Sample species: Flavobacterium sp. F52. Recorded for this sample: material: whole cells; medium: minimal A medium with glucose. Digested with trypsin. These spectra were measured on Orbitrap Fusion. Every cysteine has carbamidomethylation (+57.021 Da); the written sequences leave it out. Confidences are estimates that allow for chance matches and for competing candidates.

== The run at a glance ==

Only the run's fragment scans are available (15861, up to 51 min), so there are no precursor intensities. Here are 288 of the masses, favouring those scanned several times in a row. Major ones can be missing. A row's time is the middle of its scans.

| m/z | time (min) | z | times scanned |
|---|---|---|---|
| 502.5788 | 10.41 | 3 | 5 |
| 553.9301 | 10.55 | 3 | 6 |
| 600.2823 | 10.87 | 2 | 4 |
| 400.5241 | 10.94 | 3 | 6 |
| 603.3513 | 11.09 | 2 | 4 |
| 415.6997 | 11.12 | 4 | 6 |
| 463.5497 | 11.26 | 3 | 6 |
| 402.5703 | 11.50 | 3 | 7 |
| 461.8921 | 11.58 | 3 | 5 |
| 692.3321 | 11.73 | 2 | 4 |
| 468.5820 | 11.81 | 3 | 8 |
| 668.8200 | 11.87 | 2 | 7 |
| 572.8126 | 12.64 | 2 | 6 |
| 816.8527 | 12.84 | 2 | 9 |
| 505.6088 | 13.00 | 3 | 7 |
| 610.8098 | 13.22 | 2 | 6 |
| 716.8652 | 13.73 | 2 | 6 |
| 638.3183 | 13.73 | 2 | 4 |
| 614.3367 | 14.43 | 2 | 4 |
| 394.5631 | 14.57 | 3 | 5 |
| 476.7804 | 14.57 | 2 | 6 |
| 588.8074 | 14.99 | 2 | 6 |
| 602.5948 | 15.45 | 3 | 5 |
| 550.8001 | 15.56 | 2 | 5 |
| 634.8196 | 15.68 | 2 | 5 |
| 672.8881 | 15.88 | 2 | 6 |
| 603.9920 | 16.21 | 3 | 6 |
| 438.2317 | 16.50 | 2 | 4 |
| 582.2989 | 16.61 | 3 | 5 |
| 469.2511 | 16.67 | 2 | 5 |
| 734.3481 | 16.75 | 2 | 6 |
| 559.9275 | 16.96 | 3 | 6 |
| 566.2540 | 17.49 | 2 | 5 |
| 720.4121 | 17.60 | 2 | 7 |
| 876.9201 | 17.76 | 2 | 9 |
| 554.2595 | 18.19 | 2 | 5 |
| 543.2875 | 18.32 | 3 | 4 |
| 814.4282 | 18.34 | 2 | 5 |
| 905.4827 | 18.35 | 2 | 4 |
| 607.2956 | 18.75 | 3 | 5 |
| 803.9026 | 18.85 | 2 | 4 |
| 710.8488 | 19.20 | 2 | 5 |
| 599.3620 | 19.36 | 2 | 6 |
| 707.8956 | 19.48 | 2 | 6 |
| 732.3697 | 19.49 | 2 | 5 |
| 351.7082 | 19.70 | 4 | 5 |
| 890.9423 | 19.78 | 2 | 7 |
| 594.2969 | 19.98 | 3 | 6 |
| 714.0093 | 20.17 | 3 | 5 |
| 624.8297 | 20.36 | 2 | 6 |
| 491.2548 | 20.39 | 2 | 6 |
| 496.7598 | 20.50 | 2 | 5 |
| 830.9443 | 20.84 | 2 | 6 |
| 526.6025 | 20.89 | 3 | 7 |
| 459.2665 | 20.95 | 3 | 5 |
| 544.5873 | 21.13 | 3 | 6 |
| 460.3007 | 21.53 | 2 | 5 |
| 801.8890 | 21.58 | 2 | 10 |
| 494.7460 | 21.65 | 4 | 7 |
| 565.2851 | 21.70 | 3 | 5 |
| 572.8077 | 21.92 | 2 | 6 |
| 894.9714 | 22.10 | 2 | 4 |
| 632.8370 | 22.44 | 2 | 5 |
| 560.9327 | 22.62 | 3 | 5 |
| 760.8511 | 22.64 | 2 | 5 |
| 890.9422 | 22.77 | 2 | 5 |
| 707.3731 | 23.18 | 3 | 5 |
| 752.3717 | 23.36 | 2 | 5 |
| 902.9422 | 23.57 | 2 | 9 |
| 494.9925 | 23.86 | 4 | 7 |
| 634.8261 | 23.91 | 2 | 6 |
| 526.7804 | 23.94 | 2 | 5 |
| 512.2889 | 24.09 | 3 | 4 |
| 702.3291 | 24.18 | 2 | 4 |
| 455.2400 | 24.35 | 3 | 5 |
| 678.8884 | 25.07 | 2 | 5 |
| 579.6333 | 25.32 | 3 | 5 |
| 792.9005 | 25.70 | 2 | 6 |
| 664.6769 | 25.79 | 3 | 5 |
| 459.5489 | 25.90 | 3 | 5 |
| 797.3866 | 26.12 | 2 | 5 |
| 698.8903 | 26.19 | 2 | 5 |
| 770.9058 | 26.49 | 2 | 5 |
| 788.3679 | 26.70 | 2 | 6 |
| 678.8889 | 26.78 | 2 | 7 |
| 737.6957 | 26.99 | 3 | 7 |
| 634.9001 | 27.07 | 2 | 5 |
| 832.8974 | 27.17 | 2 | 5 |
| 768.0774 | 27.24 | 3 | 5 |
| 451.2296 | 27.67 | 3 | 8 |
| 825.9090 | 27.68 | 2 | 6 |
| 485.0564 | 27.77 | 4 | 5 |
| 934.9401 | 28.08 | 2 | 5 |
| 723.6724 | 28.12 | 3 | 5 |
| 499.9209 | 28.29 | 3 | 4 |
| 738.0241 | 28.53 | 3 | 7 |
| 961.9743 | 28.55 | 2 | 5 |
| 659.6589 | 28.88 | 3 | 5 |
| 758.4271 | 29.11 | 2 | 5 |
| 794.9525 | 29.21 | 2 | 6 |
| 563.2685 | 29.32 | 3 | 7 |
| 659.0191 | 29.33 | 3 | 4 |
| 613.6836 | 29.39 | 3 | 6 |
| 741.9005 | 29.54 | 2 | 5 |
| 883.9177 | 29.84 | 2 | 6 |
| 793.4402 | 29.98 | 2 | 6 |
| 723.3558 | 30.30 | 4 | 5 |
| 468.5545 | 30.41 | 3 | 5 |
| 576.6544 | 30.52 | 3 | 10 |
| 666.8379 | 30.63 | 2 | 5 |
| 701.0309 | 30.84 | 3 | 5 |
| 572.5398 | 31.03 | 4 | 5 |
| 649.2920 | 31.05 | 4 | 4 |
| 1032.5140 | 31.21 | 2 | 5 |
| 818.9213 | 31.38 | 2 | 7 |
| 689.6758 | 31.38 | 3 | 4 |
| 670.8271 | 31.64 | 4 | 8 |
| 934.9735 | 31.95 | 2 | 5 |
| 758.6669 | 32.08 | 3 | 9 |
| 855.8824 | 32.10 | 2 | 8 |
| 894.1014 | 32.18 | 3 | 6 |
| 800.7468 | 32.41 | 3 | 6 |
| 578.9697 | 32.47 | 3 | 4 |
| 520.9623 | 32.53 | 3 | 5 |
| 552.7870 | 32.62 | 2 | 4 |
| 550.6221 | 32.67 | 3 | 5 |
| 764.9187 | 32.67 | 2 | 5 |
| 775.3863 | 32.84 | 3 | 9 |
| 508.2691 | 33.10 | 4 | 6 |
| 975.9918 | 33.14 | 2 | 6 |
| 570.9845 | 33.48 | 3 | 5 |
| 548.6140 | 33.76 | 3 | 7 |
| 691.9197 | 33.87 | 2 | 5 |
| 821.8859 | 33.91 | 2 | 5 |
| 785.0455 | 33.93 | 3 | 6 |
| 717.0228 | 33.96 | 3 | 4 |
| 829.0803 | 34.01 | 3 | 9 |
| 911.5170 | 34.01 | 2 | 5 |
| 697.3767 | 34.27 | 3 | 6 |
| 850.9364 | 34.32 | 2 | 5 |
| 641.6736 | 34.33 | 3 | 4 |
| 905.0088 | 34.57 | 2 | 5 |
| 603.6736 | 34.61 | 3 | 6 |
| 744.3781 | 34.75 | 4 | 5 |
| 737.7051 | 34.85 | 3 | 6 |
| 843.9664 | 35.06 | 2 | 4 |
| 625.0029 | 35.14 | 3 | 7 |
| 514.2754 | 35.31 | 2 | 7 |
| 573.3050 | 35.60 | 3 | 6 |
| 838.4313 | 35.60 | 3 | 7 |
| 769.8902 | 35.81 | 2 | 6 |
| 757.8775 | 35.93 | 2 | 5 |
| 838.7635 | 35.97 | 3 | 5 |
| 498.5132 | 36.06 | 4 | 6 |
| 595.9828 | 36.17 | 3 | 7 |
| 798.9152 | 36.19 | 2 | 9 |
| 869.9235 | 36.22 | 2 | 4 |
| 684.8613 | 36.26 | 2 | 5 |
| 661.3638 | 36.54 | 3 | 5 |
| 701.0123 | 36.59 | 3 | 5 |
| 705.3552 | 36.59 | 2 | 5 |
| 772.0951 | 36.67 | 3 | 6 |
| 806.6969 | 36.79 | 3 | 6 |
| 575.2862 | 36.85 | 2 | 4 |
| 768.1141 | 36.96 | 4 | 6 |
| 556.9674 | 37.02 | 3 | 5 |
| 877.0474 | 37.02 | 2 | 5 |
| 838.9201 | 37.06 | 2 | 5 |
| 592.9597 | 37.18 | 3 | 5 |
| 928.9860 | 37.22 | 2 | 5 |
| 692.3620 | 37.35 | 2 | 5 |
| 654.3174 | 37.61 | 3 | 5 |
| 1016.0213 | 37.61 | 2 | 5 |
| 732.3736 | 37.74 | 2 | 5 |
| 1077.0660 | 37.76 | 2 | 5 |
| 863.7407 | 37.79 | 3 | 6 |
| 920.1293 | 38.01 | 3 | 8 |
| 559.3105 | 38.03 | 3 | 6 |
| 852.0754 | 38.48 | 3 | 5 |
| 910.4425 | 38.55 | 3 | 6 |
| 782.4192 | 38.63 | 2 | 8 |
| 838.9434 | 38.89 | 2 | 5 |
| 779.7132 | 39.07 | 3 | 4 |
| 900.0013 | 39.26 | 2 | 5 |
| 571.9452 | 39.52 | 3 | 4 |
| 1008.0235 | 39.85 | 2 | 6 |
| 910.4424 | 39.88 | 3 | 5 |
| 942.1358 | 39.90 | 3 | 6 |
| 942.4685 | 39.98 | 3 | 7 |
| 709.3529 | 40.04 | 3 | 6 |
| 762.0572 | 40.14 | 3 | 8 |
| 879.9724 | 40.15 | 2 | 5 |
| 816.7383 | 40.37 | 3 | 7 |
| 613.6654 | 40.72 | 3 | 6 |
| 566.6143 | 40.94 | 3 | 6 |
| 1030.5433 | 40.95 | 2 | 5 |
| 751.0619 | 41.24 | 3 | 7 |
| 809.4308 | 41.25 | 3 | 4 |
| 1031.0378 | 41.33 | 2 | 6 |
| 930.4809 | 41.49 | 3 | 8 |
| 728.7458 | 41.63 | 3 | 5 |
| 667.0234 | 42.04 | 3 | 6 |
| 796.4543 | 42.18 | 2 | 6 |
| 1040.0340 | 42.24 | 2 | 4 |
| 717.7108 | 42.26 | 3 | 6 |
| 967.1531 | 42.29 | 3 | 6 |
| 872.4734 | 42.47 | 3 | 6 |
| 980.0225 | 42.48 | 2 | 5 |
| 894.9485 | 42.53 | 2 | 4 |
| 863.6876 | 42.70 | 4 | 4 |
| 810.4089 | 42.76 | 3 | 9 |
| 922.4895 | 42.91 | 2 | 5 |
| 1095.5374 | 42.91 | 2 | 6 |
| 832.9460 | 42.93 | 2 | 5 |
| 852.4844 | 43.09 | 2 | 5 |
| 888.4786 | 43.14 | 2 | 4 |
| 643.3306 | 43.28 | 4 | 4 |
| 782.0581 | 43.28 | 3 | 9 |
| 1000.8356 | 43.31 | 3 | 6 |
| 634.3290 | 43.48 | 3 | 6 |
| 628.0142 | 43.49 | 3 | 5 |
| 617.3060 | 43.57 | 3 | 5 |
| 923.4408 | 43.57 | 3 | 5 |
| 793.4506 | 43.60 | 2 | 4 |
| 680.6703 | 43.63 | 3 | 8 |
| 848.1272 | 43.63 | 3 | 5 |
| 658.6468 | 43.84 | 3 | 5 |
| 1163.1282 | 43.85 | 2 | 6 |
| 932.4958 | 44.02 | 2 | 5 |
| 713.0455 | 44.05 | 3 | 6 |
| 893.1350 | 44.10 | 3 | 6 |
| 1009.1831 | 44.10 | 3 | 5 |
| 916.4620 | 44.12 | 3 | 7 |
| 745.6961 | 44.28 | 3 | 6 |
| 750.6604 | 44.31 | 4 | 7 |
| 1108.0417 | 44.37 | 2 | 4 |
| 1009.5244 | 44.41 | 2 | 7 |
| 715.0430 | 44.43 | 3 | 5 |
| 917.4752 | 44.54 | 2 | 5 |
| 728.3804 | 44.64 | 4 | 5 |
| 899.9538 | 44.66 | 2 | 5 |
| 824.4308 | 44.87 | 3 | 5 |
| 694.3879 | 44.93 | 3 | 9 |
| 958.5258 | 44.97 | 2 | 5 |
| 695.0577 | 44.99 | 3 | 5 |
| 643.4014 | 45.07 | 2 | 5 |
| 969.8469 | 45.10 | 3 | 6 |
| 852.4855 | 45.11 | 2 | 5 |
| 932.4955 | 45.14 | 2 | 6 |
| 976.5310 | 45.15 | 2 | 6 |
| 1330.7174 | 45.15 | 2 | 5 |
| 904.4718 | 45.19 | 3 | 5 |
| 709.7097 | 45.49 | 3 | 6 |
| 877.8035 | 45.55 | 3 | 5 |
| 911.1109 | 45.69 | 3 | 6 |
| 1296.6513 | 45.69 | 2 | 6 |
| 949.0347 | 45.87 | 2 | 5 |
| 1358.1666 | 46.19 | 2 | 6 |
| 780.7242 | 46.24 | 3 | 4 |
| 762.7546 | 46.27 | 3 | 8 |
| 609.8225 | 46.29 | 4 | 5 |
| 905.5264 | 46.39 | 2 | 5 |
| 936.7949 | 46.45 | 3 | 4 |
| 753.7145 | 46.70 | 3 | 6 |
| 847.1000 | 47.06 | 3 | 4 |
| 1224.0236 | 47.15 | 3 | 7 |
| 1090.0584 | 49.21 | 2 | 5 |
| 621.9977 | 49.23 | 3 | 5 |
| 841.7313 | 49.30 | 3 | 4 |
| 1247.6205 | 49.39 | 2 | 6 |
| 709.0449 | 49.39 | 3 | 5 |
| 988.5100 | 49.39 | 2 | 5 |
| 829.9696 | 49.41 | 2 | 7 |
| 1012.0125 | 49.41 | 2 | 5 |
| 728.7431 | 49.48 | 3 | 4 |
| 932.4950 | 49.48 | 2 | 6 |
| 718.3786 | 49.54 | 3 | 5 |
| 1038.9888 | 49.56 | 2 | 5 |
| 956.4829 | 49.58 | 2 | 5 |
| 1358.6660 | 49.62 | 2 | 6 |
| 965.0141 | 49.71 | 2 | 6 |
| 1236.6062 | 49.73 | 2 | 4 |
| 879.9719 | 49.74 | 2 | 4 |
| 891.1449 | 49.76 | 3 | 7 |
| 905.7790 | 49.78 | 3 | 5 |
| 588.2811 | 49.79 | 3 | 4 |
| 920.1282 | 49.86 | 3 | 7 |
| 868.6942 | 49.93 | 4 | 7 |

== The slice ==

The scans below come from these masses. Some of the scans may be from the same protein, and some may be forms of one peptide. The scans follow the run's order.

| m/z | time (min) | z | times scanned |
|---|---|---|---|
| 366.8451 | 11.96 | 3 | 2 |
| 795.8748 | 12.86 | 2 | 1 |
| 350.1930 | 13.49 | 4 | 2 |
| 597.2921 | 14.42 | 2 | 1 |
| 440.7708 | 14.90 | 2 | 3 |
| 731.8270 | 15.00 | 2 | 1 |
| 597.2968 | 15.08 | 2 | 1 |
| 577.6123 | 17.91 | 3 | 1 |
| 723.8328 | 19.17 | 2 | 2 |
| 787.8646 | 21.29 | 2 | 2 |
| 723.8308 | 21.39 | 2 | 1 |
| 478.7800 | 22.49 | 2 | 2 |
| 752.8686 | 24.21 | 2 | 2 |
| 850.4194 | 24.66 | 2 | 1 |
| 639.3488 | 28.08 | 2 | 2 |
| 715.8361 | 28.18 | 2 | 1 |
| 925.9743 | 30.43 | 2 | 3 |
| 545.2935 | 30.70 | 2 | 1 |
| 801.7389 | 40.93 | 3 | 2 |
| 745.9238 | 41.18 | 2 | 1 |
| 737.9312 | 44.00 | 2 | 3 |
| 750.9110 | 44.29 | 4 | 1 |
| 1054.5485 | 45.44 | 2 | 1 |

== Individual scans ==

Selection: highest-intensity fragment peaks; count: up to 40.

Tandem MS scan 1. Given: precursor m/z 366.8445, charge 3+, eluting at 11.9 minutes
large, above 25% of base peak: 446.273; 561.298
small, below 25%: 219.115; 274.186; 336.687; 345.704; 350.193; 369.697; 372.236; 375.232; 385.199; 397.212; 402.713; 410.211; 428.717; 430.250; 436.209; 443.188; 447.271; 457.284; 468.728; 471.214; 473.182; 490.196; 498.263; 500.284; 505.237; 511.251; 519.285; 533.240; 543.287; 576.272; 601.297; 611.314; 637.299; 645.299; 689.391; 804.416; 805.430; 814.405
Sequences that fit:
1) YMDKDATVR (99%)
Source protein: Dipeptidyl-peptidase (BB050_02099, A0AAC9GI62, Flavobacterium anhuiense)
Fragment ions: 561.298 y5, 446.273 y4, 804.416 y7, 689.391 y6, 375.232 y3, 490.196 MDKD internal, 402.713 y7^2, 274.186 y2, 543.287 y5-18, 336.687 y6-17^2

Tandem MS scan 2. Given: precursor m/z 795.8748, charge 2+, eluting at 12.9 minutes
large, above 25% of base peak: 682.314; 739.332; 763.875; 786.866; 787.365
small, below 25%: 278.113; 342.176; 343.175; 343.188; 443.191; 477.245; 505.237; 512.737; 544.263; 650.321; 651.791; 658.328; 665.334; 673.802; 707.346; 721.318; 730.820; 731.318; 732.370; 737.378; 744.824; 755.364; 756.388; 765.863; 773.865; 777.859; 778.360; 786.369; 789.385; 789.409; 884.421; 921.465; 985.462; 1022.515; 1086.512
Sequences that fit:
1) INNYTTM[+15.9949]ESM[+15.9949]VKK (99%)
Source protein: Dipeptidyl-peptidase (BB050_02099, A0AAC9GI62, Flavobacterium anhuiense)
Fragment ions: 763.875 p-64^2, 739.332 y12^2, 787.365 p-17^2, 682.314 y11^2, 786.866 p-18^2, 737.378 y6, 342.176 b3, 505.237 b4, 1086.512 y9, 477.245 a4, 921.465 y8-64, 985.462 y8, 673.802 y11-17^2, 884.421 y7, 731.318 y12-17^2 M+1, 278.113 NY internal, 730.820 y12-17^2, 1022.515 y9-64

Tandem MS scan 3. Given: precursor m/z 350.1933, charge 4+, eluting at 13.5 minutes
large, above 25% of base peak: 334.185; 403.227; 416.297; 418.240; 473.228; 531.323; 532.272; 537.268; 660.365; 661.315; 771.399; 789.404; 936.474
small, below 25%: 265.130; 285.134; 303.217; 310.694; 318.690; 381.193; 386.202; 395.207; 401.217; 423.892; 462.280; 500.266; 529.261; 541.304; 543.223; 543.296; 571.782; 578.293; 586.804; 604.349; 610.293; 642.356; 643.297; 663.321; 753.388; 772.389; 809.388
Sequences that fit:
1) KPVHFEEIDRK (99%)
Fragment ions: 660.365 y5, 418.240 y3, 789.404 y6, 936.474 y7, 537.268 y8^2, 531.323 y4, 771.399 y6-18, 334.185 PVH internal, 386.202 y6-18^2, 610.293 PVHFE internal, 462.280 b4, 395.207 y6^2, 578.293 y9-17^2, 642.356 y5-18, 285.134 HF internal, 586.804 y9^2, 401.217 y3-17, 423.892 y10^3

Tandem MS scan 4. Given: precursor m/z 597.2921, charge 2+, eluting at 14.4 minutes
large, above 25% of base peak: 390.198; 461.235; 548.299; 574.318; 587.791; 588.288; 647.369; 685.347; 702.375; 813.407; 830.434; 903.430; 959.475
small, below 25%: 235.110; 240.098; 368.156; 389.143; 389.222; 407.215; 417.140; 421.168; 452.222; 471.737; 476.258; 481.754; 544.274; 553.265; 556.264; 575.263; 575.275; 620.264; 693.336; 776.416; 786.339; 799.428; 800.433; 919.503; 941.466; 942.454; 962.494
Sequences that fit:
1) AYEQQLADGAK (99%)
Source protein: Deoxyhypusine synthase (NU08_2286, A0A444VYJ5, Flavobacterium anhuiense)
Fragment ions: 461.235 y5, 702.375 y7, 830.434 y8, 959.475 y9, 574.318 y6, 390.198 y4, 588.288 p-18^2, 813.407 y8-17, 685.347 y7-17, 941.466 y9-18, 235.110 b2, 553.265 y10-17^2, 620.264 b5, 942.454 y9-17, 421.168 YEQ internal

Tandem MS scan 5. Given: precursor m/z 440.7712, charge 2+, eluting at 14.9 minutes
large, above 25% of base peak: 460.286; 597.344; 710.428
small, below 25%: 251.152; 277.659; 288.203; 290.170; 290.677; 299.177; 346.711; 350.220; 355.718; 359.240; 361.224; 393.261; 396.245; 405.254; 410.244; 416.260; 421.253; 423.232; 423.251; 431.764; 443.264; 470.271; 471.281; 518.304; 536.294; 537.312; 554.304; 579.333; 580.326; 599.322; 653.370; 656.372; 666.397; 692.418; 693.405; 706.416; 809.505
Sequences that fit:
1) AVLHTALR (99%)
Source protein: Glucose-6-phosphate isomerase (pgi, A0AAC9D3M2, Flavobacterium anhuiense)
Fragment ions: 597.344 y5, 460.286 y4, 710.428 y6, 299.177 y5^2, 359.240 y3, 579.333 y5-18, 251.152 LH internal, 290.170 y5-18^2, 355.718 y6^2, 346.711 y6-18^2, 580.326 y5-17, 693.405 y6-17, 692.418 y6-18, 393.261 a4, 431.764 p-18^2, 405.254 y7^2, 443.264 y4-17, 809.505 y7, 421.253 b4, 706.416 b7, 288.203 y2, 350.220 VLH internal, 396.245 y7-18^2, 423.232 LHTA internal

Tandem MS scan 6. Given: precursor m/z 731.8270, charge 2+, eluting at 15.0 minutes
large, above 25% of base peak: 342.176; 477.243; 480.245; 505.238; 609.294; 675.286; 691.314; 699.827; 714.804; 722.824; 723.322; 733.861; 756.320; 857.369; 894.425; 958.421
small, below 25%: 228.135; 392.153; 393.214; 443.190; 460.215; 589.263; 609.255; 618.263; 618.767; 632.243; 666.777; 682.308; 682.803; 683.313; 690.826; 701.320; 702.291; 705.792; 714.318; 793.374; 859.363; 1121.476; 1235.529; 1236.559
Relative to scan 2, this peptide measures about 128.10 Da lighter. Shared peaks include scan 2's b3 and b4. Shifted by that mass, divided by the ion's charge: scan 2's y6 to 609.294 (y5 here), y7 to 756.320 (y6 here), y8 to 857.369 (y7 here), y9 to 958.421 (y8 here), y11^2 to 618.263 (y10^2 here).
Sequences that fit:
1) INNYTTM[+15.9949]ESM[+15.9949]VK (99%)
Source protein: Dipeptidyl-peptidase (BB050_02099, A0AAC9GI62, Flavobacterium anhuiense)
Fragment ions: 958.421 y8, 857.369 y7, 723.322 p-17^2, 342.176 b3, 675.286 y11^2, 477.243 a4, 505.238 b4, 756.320 y6, 480.245 y4, 699.827 p-64^2, 609.294 y5, 894.425 y8-64, 722.824 p-18^2, 666.777 y11-17^2, 618.767 y10^2 M+1, 618.263 y10^2, 793.374 y7-64, 1235.529 y10, 393.214 y3, 1121.476 y9, 392.153 NNY internal, 228.135 b2, 609.255 y10-18^2, 589.263 b5-17

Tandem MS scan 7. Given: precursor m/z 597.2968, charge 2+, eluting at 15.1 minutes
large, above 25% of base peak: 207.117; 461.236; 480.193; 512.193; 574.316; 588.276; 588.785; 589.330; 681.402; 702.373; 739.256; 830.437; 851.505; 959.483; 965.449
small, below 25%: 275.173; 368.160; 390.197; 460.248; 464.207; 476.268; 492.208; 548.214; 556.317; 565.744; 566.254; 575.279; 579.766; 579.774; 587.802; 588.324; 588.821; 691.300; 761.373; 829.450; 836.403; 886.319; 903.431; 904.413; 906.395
Same precursor as scan 4. Shared peaks include that scan's y4, y5, y6, y7, y8 and y9.
Sequences that fit:
1) AYEQQLADGAK (90%)
Source protein: Deoxyhypusine synthase (NU08_2286, A0A444VYJ5, Flavobacterium anhuiense)
Fragment ions: 588.785 p-17^2, 702.373 y7, 574.316 y6, 461.236 y5, 959.483 y9, 830.437 y8, 207.117 a2, 390.197 y4, 275.173 y3, 492.208 b4, 556.317 y6-18

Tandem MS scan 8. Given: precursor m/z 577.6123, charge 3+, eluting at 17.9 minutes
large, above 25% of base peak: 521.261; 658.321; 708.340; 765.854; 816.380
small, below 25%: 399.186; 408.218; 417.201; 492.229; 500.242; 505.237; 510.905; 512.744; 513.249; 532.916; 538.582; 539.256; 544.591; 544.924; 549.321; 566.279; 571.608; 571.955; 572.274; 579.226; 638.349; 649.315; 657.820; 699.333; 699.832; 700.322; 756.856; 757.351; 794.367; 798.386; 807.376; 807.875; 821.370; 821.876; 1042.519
Sequences that fit:
1) VTDTCIPEHEAFRR (99%)
Source protein: Deoxyhypusine synthase (NU08_2286, A0A444VYJ5, Flavobacterium anhuiense)
Fragment ions: 765.854 y12^2, 816.380 y13^2, 708.340 y11^2, 521.261 y8^2, 658.321 y10^2 M+1, 657.820 y10^2, 757.351 y12-17^2, 807.875 y13-17^2, 544.924 y13^3 M+1, 699.832 y11-17^2, 807.376 y13-18^2, 756.856 y12-18^2, 571.608 p-18^3, 544.591 y13^3, 513.249 y8-17^2 M+1, 649.315 y10-17^2, 408.218 y6^2, 549.321 y4, 512.744 y8-17^2, 399.186 b4-18, 510.905 y12^3, 798.386 y6-17, 417.201 b4, 699.333 y11-18^2

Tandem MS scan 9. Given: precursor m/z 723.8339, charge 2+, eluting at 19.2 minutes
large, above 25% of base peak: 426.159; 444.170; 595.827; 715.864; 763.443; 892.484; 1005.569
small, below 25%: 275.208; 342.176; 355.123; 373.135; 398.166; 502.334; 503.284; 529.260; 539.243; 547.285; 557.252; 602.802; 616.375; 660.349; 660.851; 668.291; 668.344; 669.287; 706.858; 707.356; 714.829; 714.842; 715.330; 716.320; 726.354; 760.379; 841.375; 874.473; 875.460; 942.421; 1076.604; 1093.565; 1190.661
Compared with scan 6, this peptide measures about 15.99 Da lighter. Shared peaks include that scan's b3. Shifted by that mass: that scan's y7 to 841.375, y8 to 942.421.
Sequences that fit:
1) INNYTTM[+15.9949]ESMVK (65%)
2) INNYTTMESM[+15.9949]VK (20%)
The peaks do not settle the modification site.
Source protein: Dipeptidyl-peptidase (BB050_02099, A0AAC9GI62, Flavobacterium anhuiense)
Fragment ions for the first candidate: 942.421 y8, 342.176 b3, 841.375 y7, 715.330 p-17^2, 714.829 p-18^2

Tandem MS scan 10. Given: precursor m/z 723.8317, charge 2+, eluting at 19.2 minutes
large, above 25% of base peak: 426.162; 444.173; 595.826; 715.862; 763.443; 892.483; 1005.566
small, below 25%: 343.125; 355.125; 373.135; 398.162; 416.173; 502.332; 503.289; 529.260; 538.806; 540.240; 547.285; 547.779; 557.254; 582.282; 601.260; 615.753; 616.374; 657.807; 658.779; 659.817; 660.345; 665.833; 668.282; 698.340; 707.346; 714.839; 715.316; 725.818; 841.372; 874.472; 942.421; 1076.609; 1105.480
Compared with scan 6, this peptide measures about 15.99 Da lighter. Moved by the same mass: scan 6's y7 to 841.372, y8 to 942.421, y9 to 1105.480.
Sequences that fit:
1) INNYTTM[+15.9949]ESMVK (65%)
2) INNYTTMESM[+15.9949]VK (25%)
The peaks do not settle the modification site.
Source protein: Dipeptidyl-peptidase (BB050_02099, A0AAC9GI62, Flavobacterium anhuiense)
Fragment ions for the first candidate: 715.316 p-17^2, 714.839 p-18^2, 942.421 y8, 707.346 b6, 601.260 y10-18^2, 658.779 y11-17^2, 841.372 y7, 1105.480 y9

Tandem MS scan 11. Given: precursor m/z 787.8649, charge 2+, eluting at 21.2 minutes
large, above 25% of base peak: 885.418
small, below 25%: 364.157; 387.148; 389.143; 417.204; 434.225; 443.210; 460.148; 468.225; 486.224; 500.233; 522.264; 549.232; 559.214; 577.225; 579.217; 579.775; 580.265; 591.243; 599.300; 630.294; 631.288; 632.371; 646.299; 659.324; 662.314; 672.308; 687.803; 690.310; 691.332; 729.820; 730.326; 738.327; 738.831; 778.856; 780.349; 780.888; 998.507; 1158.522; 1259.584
Compared with scan 8, this peptide measures about 156.10 Da lighter. Recurring here: that scan's b4. Moved by the same mass, divided by the ion's charge: scan 8's y8^2 to 443.210 (y7^2 here), y10^2 to 579.775 (y9^2 here), y11^2 to 630.294 (y10^2 here), y12^2 to 687.803 (y11^2 here), y13^2 to 738.327 (y12^2 here).
Sequences that fit:
1) VTDTCIPEHEAFR (99%)
Source protein: Deoxyhypusine synthase (NU08_2286, A0A444VYJ5, Flavobacterium anhuiense)
Fragment ions: 885.418 y7, 577.225 b5, 687.803 y11^2, 778.856 p-18^2, 738.831 y12^2 M+1, 738.327 y12^2, 630.294 y10^2, 998.507 y8, 659.324 y5, 690.310 b6, 417.204 b4, 672.308 b6-18, 559.214 b5-18, 730.326 y12-17^2 M+1, 443.210 y7^2, 549.232 a5, 662.314 a6, 729.820 y12-17^2, 579.775 y9^2, 1158.522 y9, 1259.584 y10, 522.264 y4

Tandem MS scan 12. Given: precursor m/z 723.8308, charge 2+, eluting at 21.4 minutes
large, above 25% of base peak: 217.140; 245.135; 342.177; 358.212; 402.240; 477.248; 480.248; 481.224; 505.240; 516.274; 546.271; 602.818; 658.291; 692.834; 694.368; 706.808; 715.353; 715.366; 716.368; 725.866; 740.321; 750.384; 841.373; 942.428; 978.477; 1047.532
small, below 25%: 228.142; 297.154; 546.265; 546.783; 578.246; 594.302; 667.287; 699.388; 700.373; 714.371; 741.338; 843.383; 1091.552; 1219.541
Relative to scan 6, the neutral mass is about 15.99 Da lighter. Shared peaks include scan 6's b3, b4 and y4. Moved by the same mass, divided by the ion's charge: scan 6's y6 to 740.321, y7 to 841.373, y8 to 942.428, y10 to 1219.541, y11^2 to 667.287.
Sequences that fit:
1) INNYTTMESM[+15.9949]VK (95%)
Source protein: Dipeptidyl-peptidase (BB050_02099, A0AAC9GI62, Flavobacterium anhuiense)
Fragment ions: 942.428 y8, 740.321 y6, 841.373 y7, 342.177 b3, 505.240 b4, 480.248 y4, 477.248 a4, 658.291 y11-18^2, 1219.541 y10, 667.287 y11^2

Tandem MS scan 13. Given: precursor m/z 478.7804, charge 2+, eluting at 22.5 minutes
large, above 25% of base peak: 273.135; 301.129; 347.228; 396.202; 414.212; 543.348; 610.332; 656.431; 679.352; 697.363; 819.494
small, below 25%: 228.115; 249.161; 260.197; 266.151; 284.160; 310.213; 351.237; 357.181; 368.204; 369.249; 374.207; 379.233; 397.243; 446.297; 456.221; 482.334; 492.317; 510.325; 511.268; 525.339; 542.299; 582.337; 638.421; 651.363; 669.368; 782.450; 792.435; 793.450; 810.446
Sequences that fit:
1) HYLPVSLK (50%)
2) HYLPVSIK (50%)
Mass alone cannot separate the I and L versions.
Source protein: Dipeptidyl-peptidase (BB050_02099, A0AAC9GI62, Flavobacterium anhuiense)
Fragment ions for the first candidate: 414.212 b3, 543.348 y5, 396.202 b3-18, 301.129 b2, 679.352 b6-18, 656.431 y6, 697.363 b6, 819.494 y7, 273.135 a2, 610.332 b5, 347.228 y3, 397.243 LPVS internal, 511.268 b4, 582.337 a5, 260.197 y2, 266.151 PVS-18 internal, 284.160 PVS internal, 525.339 y5-18, 669.368 a6, 792.435 b7-18, 446.297 y4, 782.450 a7, 810.446 b7, 374.207 YLP internal, 638.421 y6-18, 310.213 LPV internal

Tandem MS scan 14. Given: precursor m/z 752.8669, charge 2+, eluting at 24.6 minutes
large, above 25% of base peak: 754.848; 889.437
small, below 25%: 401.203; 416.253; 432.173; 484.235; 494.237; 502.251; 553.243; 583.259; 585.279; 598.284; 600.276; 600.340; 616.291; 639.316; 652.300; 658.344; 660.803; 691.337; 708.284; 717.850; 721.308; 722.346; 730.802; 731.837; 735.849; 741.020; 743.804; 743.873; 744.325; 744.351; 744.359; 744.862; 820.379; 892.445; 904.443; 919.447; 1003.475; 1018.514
Sequences that fit:
1) ALN[+0.9840]TTNPTGTEAWK (80%)
Source protein: Glucose-6-phosphate isomerase (pgi, A0AAC9D3M2, Flavobacterium anhuiense), if the peptide is right
Fragment ions: 889.437 y8, 616.291 b6, 660.803 y12^2, 691.337 y6, 1003.475 y9, 401.203 b4, 744.351 p-17^2, 432.173 N[+0.9840]TTN internal, 598.284 b6-18, 502.251 b5, 484.235 b5-18

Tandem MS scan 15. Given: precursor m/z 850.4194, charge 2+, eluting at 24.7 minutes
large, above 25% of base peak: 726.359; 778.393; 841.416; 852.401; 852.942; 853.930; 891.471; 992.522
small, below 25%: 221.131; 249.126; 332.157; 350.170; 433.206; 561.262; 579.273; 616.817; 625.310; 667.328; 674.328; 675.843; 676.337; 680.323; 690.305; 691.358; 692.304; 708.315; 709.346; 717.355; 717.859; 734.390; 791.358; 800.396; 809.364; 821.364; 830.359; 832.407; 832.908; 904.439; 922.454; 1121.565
Sequences that fit:
1) TFTTQETLSNSETIK (99%)
Source protein: Glucose-6-phosphate isomerase (pgi, A0AAC9D3M2, Flavobacterium anhuiense)
Fragment ions: 778.393 y7, 841.416 p-18^2, 992.522 y9, 891.471 y8, 726.359 y13^2, 433.206 b4-18, 691.358 y6, 708.315 b6, 791.358 b7-18, 1121.565 y10, 350.170 b3, 579.273 b5, 809.364 b7, 249.126 b2, 717.859 y13-17^2, 561.262 b5-18, 922.454 b8, 690.305 b6-18, 717.355 y13-18^2, 904.439 b8-18, 667.328 y12-17^2, 675.843 y12^2, 221.131 a2, 332.157 b3-18, 680.323 a6, 674.328 y6-17, 625.310 y11^2

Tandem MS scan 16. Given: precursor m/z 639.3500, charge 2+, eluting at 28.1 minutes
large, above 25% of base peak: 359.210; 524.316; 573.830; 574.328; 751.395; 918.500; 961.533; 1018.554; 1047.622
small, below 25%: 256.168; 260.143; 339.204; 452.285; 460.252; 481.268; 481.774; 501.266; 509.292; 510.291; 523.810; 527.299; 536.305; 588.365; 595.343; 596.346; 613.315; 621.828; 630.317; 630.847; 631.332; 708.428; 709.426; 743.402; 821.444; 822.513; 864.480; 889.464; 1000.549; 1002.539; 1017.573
Sequences that fit:
1) MKGPISQFIEK (99%)
Source protein: Deoxyhypusine synthase (NU08_2286, A0A444VYJ5, Flavobacterium anhuiense)
Fragment ions: 1018.554 y9, 574.328 y10^2 M+1, 573.830 y10^2, 961.533 y8, 751.395 y6, 260.143 b2, 536.305 y4, 509.292 b5-18, 889.464 b8, 527.299 b5, 481.774 y8^2 M+1, 501.266 y9-17^2, 1002.539 b9, 481.268 y8^2, 864.480 y7, 1000.549 y9-18

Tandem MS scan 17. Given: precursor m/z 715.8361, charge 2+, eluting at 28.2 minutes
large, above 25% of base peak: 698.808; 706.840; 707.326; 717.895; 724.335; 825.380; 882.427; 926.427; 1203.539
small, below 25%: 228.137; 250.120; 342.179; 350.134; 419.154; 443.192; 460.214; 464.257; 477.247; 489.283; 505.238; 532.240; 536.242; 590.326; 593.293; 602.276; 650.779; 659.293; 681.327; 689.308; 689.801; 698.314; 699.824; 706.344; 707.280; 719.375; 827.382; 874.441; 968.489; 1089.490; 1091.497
Compared with scan 12, the neutral mass is about 15.99 Da lighter. The peaks in common include scan 12's b3 and b4. Shifted by that mass: that scan's y4 to 464.257, y6 to 724.335, y7 to 825.380, y8 to 926.427, y10 to 1203.539.
Sequences that fit:
1) INNYTTMESMVK (99%)
Source protein: Dipeptidyl-peptidase (BB050_02099, A0AAC9GI62, Flavobacterium anhuiense)
Fragment ions: 926.427 y8, 825.380 y7, 724.335 y6, 706.840 p-18^2, 707.326 b6, 1203.539 y10, 1089.490 y9, 593.293 y5, 659.293 y11^2, 342.179 b3, 477.247 a4, 505.238 b4, 602.276 y10^2, 650.779 y11-17^2, 464.257 y4, 228.137 b2, 536.242 y9-18^2

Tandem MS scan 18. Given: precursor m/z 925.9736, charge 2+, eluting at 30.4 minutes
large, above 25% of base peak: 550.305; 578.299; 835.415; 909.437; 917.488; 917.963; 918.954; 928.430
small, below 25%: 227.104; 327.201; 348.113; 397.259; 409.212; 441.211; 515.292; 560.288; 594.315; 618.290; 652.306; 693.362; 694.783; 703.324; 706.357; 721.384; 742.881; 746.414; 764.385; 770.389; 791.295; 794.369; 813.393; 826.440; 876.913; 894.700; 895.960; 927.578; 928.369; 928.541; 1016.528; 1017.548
Sequences that fit:
1) ALQAGHWAPSVGLTDATR (60%)
Source protein: Nicotinate-nucleotide--dimethylbenzimidazole phosphoribosyltransferase (cobT, A0AAC9GIH5, Flavobacterium anhuiense), if the peptide is right
Fragment ions: 835.415 b8, 578.299 b6, 764.385 b7, 1016.528 y10, 560.288 b6-18

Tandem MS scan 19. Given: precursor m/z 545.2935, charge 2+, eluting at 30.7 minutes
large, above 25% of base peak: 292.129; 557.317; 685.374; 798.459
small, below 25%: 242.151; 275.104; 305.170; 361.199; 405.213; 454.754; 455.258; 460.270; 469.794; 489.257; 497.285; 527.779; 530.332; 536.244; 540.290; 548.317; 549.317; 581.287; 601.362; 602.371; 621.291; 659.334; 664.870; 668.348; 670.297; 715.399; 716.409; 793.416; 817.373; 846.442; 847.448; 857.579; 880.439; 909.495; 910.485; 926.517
Sequences that fit:
1) YQIQPVWR (99%)
Source protein: Histidine--tRNA ligase (hisS, A0AAC9D0Y0, Flavobacterium anhuiense)
Fragment ions: 798.459 y6, 557.317 y4, 685.374 y5, 292.129 b2, 455.258 y7-17^2, 909.495 y7-17, 926.517 y7, 275.104 b2-17, 540.290 y4-17, 361.199 y2, 668.348 y5-17, 405.213 b3, 242.151 QI internal, 460.270 y3

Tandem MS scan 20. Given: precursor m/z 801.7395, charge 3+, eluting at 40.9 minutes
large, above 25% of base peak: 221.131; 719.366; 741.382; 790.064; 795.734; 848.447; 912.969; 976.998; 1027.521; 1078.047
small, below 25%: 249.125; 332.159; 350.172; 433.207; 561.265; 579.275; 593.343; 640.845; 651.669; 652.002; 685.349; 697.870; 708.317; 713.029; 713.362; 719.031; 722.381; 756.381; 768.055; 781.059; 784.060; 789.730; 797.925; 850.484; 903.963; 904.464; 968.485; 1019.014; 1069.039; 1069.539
Against scan 15, this peptide measures about 703.37 Da heavier. The peaks in common include scan 15's b2, b3, b5 and b6. Shifted by that mass, divided by the ion's charge: that scan's y11^2 to 976.998 (y16^2 here), y12^2 to 1027.521 (y17^2 here), y13^2 to 1078.047 (y18^2 here).
Sequences that fit:
1) TFTTQETLSNSETIKEWFLK (99%)
Source protein: Glucose-6-phosphate isomerase (pgi, A0AAC9D3M2, Flavobacterium anhuiense)
Fragment ions: 1078.047 y18^2, 795.734 p-18^3, 912.969 y15^2, 1027.521 y17^2, 848.447 y14^2, 976.998 y16^2, 221.131 a2, 719.366 y18^3 M+1, 741.382 y12^2, 719.031 y18^3, 249.125 b2, 350.172 b3, 797.925 y13^2, 433.207 b4-18, 579.275 b5, 708.317 b6, 968.485 y16-17^2, 1069.539 y18-17^2, 768.055 y19^3, 561.265 b5-18, 850.484 y6, 697.870 y11^2, 332.159 b3-18, 722.381 y5, 593.343 y4, 1019.014 y17-17^2, 904.464 y15-17^2, 685.349 y17^3, 1069.039 y18-18^2, 903.963 y15-18^2, 640.845 y10^2

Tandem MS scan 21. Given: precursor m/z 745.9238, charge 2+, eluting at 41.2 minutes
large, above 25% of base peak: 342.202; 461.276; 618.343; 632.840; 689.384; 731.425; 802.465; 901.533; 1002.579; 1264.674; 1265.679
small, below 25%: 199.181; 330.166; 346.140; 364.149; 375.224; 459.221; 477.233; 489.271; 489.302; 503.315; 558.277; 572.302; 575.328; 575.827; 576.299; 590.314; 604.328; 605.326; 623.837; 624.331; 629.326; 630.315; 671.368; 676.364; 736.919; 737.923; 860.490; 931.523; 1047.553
Sequences that fit:
1) LIDFTVALDKLDK (99%)
Source protein: Histidine--tRNA ligase (hisS, A0AAC9D0Y0, Flavobacterium anhuiense)
Fragment ions: 802.465 y7, 901.533 y8, 632.840 y11^2, 1002.579 y9, 731.425 y6, 689.384 b6, 618.343 y5, 1265.679 y11 M+1, 342.202 b3, 1264.674 y11, 461.276 a4, 572.302 b5-18, 364.149 DFT internal, 590.314 b5, 346.140 DFT-18 internal, 503.315 y4, 375.224 y3, 477.233 IDFT internal, 199.181 a2, 624.331 y11-17^2, 671.368 b6-18, 575.328 y10^2, 489.271 b4, 623.837 y11-18^2, 736.919 p-18^2
Another precursor seems to contribute: SELIDAIAADAGITK, charge 2, m/z 744.40; its peaks: 330.166 b3, 489.302 y5, 558.277 b5, 604.328 y6

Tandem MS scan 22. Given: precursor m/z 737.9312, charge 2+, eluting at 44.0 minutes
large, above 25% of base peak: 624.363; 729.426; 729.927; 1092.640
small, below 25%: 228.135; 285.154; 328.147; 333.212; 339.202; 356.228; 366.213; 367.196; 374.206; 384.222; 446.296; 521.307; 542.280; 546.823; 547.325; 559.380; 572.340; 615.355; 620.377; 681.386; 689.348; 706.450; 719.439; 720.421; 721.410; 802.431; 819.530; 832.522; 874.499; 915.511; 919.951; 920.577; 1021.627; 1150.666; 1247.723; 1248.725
Sequences that fit:
1) LNPETTLFLIVSK (85%)
2) LNPETTLFIIVSK (5%)
Mass alone cannot separate the I and L versions.
Source protein: a variant or close relative of Glucose-6-phosphate isomerase (pgi, A0AAC9D3M2, Flavobacterium anhuiense)
Fragment ions for the first candidate: 624.363 y11^2, 1021.627 y9, 615.355 y11-18^2, 1248.725 y11 M+1, 706.450 y6, 1247.723 y11, 819.530 y7, 681.386 y12^2, 920.577 y8, 228.135 b2, 333.212 y3, 1150.666 y10, 559.380 y5, 446.296 y4, 328.147 PET internal, 542.280 PETTL internal, 689.348 PETTLF internal

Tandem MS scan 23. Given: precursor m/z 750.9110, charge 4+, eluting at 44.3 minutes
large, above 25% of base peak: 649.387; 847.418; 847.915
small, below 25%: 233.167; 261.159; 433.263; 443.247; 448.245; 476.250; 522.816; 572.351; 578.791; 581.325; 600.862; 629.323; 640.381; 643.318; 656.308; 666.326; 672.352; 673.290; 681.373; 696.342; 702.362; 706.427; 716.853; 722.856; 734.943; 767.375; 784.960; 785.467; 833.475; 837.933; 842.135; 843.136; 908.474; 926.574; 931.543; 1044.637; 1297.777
Sequences that fit: unassigned

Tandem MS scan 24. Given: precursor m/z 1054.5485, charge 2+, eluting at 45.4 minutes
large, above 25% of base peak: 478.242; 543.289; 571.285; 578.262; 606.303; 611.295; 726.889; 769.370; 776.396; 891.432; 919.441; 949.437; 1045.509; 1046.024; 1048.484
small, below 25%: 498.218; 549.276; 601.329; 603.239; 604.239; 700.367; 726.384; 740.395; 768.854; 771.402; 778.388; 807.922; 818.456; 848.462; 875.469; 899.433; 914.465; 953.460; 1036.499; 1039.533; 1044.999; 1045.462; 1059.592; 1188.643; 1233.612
Sequences that fit:
1) LFVEGMVVAIEPMINMGTR via the M+1 peak (55%)
Source protein: Methionine aminopeptidase (map, A0ABY0M3M3, Flavobacterium anhuiense), if the peptide is right
Fragment ions: 919.441 y8, 776.396 b7, 1045.509 p-17^2, 1048.484 y9, 578.262 y5, 875.469 b8, 1188.643 b11, 1059.592 b10

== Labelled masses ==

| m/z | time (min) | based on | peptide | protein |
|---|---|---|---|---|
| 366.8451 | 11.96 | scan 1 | YMDKDATVR | Dipeptidyl-peptidase (A0AAC9GI62) |
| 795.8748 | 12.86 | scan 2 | INNYTTM[+15.9949]ESM[+15.9949]VKK | Dipeptidyl-peptidase (A0AAC9GI62) |
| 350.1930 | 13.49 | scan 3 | KPVHFEEIDRK | - |
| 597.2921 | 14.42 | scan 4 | AYEQQLADGAK | Deoxyhypusine synthase (A0A444VYJ5) |
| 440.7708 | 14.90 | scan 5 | AVLHTALR | pgi |
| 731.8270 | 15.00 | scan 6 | INNYTTM[+15.9949]ESM[+15.9949]VK | Dipeptidyl-peptidase (A0AAC9GI62) |
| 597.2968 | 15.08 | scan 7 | AYEQQLADGAK | Deoxyhypusine synthase (A0A444VYJ5) |
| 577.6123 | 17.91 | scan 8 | VTDTCIPEHEAFRR | Deoxyhypusine synthase (A0A444VYJ5) |
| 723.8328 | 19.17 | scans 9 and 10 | INNYTTM[+15.9949]ESMVK (site uncertain) | Dipeptidyl-peptidase (A0AAC9GI62) |
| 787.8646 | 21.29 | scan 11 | VTDTCIPEHEAFR | Deoxyhypusine synthase (A0A444VYJ5) |
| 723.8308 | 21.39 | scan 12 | INNYTTMESM[+15.9949]VK | Dipeptidyl-peptidase (A0AAC9GI62) |
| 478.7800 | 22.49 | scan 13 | HYLPVSLK (I or L uncertain) | Dipeptidyl-peptidase (A0AAC9GI62) |
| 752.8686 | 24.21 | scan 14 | ALN[+0.9840]TTNPTGTEAWK (uncertain) | pgi, if the peptide is right |
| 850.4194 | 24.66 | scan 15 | TFTTQETLSNSETIK | pgi |
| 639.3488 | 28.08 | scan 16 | MKGPISQFIEK | Deoxyhypusine synthase (A0A444VYJ5) |
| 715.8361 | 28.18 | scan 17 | INNYTTMESMVK | Dipeptidyl-peptidase (A0AAC9GI62) |
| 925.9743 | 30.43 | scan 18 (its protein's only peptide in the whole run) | ALQAGHWAPSVGLTDATR (uncertain) | cobT, if the peptide is right (rests on one peptide) |
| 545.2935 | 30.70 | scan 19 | YQIQPVWR | hisS |
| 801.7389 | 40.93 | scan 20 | TFTTQETLSNSETIKEWFLK | pgi |
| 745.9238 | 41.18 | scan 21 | LIDFTVALDKLDK | hisS |
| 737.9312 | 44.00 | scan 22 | LNPETTLFLIVSK | a variant or close relative of pgi |
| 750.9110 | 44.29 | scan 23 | unknown | - |
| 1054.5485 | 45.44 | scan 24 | LFVEGMVVAIEPMINMGTR via the M+1 peak (uncertain) | map, if the peptide is right |

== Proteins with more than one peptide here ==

- Scans 1, 2, 6, 9, 10, 12, 13 and 17: 4 peptides of Dipeptidyl-peptidase (BB050_02099, A0AAC9GI62, Flavobacterium anhuiense). These scans cover residues 248-255, 306-314 and 589-601 of its 714 residues.
- Scans 4, 7, 8, 11 and 16: 4 peptides of Deoxyhypusine synthase (NU08_2286, A0A444VYJ5, Flavobacterium anhuiense). These scans cover residues 1-11, 27-37 and 112-125 of its 322 residues.
- Scans 5, 15, 20 and 22: 4 peptides of Glucose-6-phosphate isomerase (pgi, A0AAC9D3M2, Flavobacterium anhuiense) or of its close relatives. Scan 14 may belong here too.
- Scans 19 and 21: 2 peptides of Histidine--tRNA ligase (hisS, A0AAC9D0Y0, Flavobacterium anhuiense). These scans cover residues 143-150 and 220-232 of its 475 residues.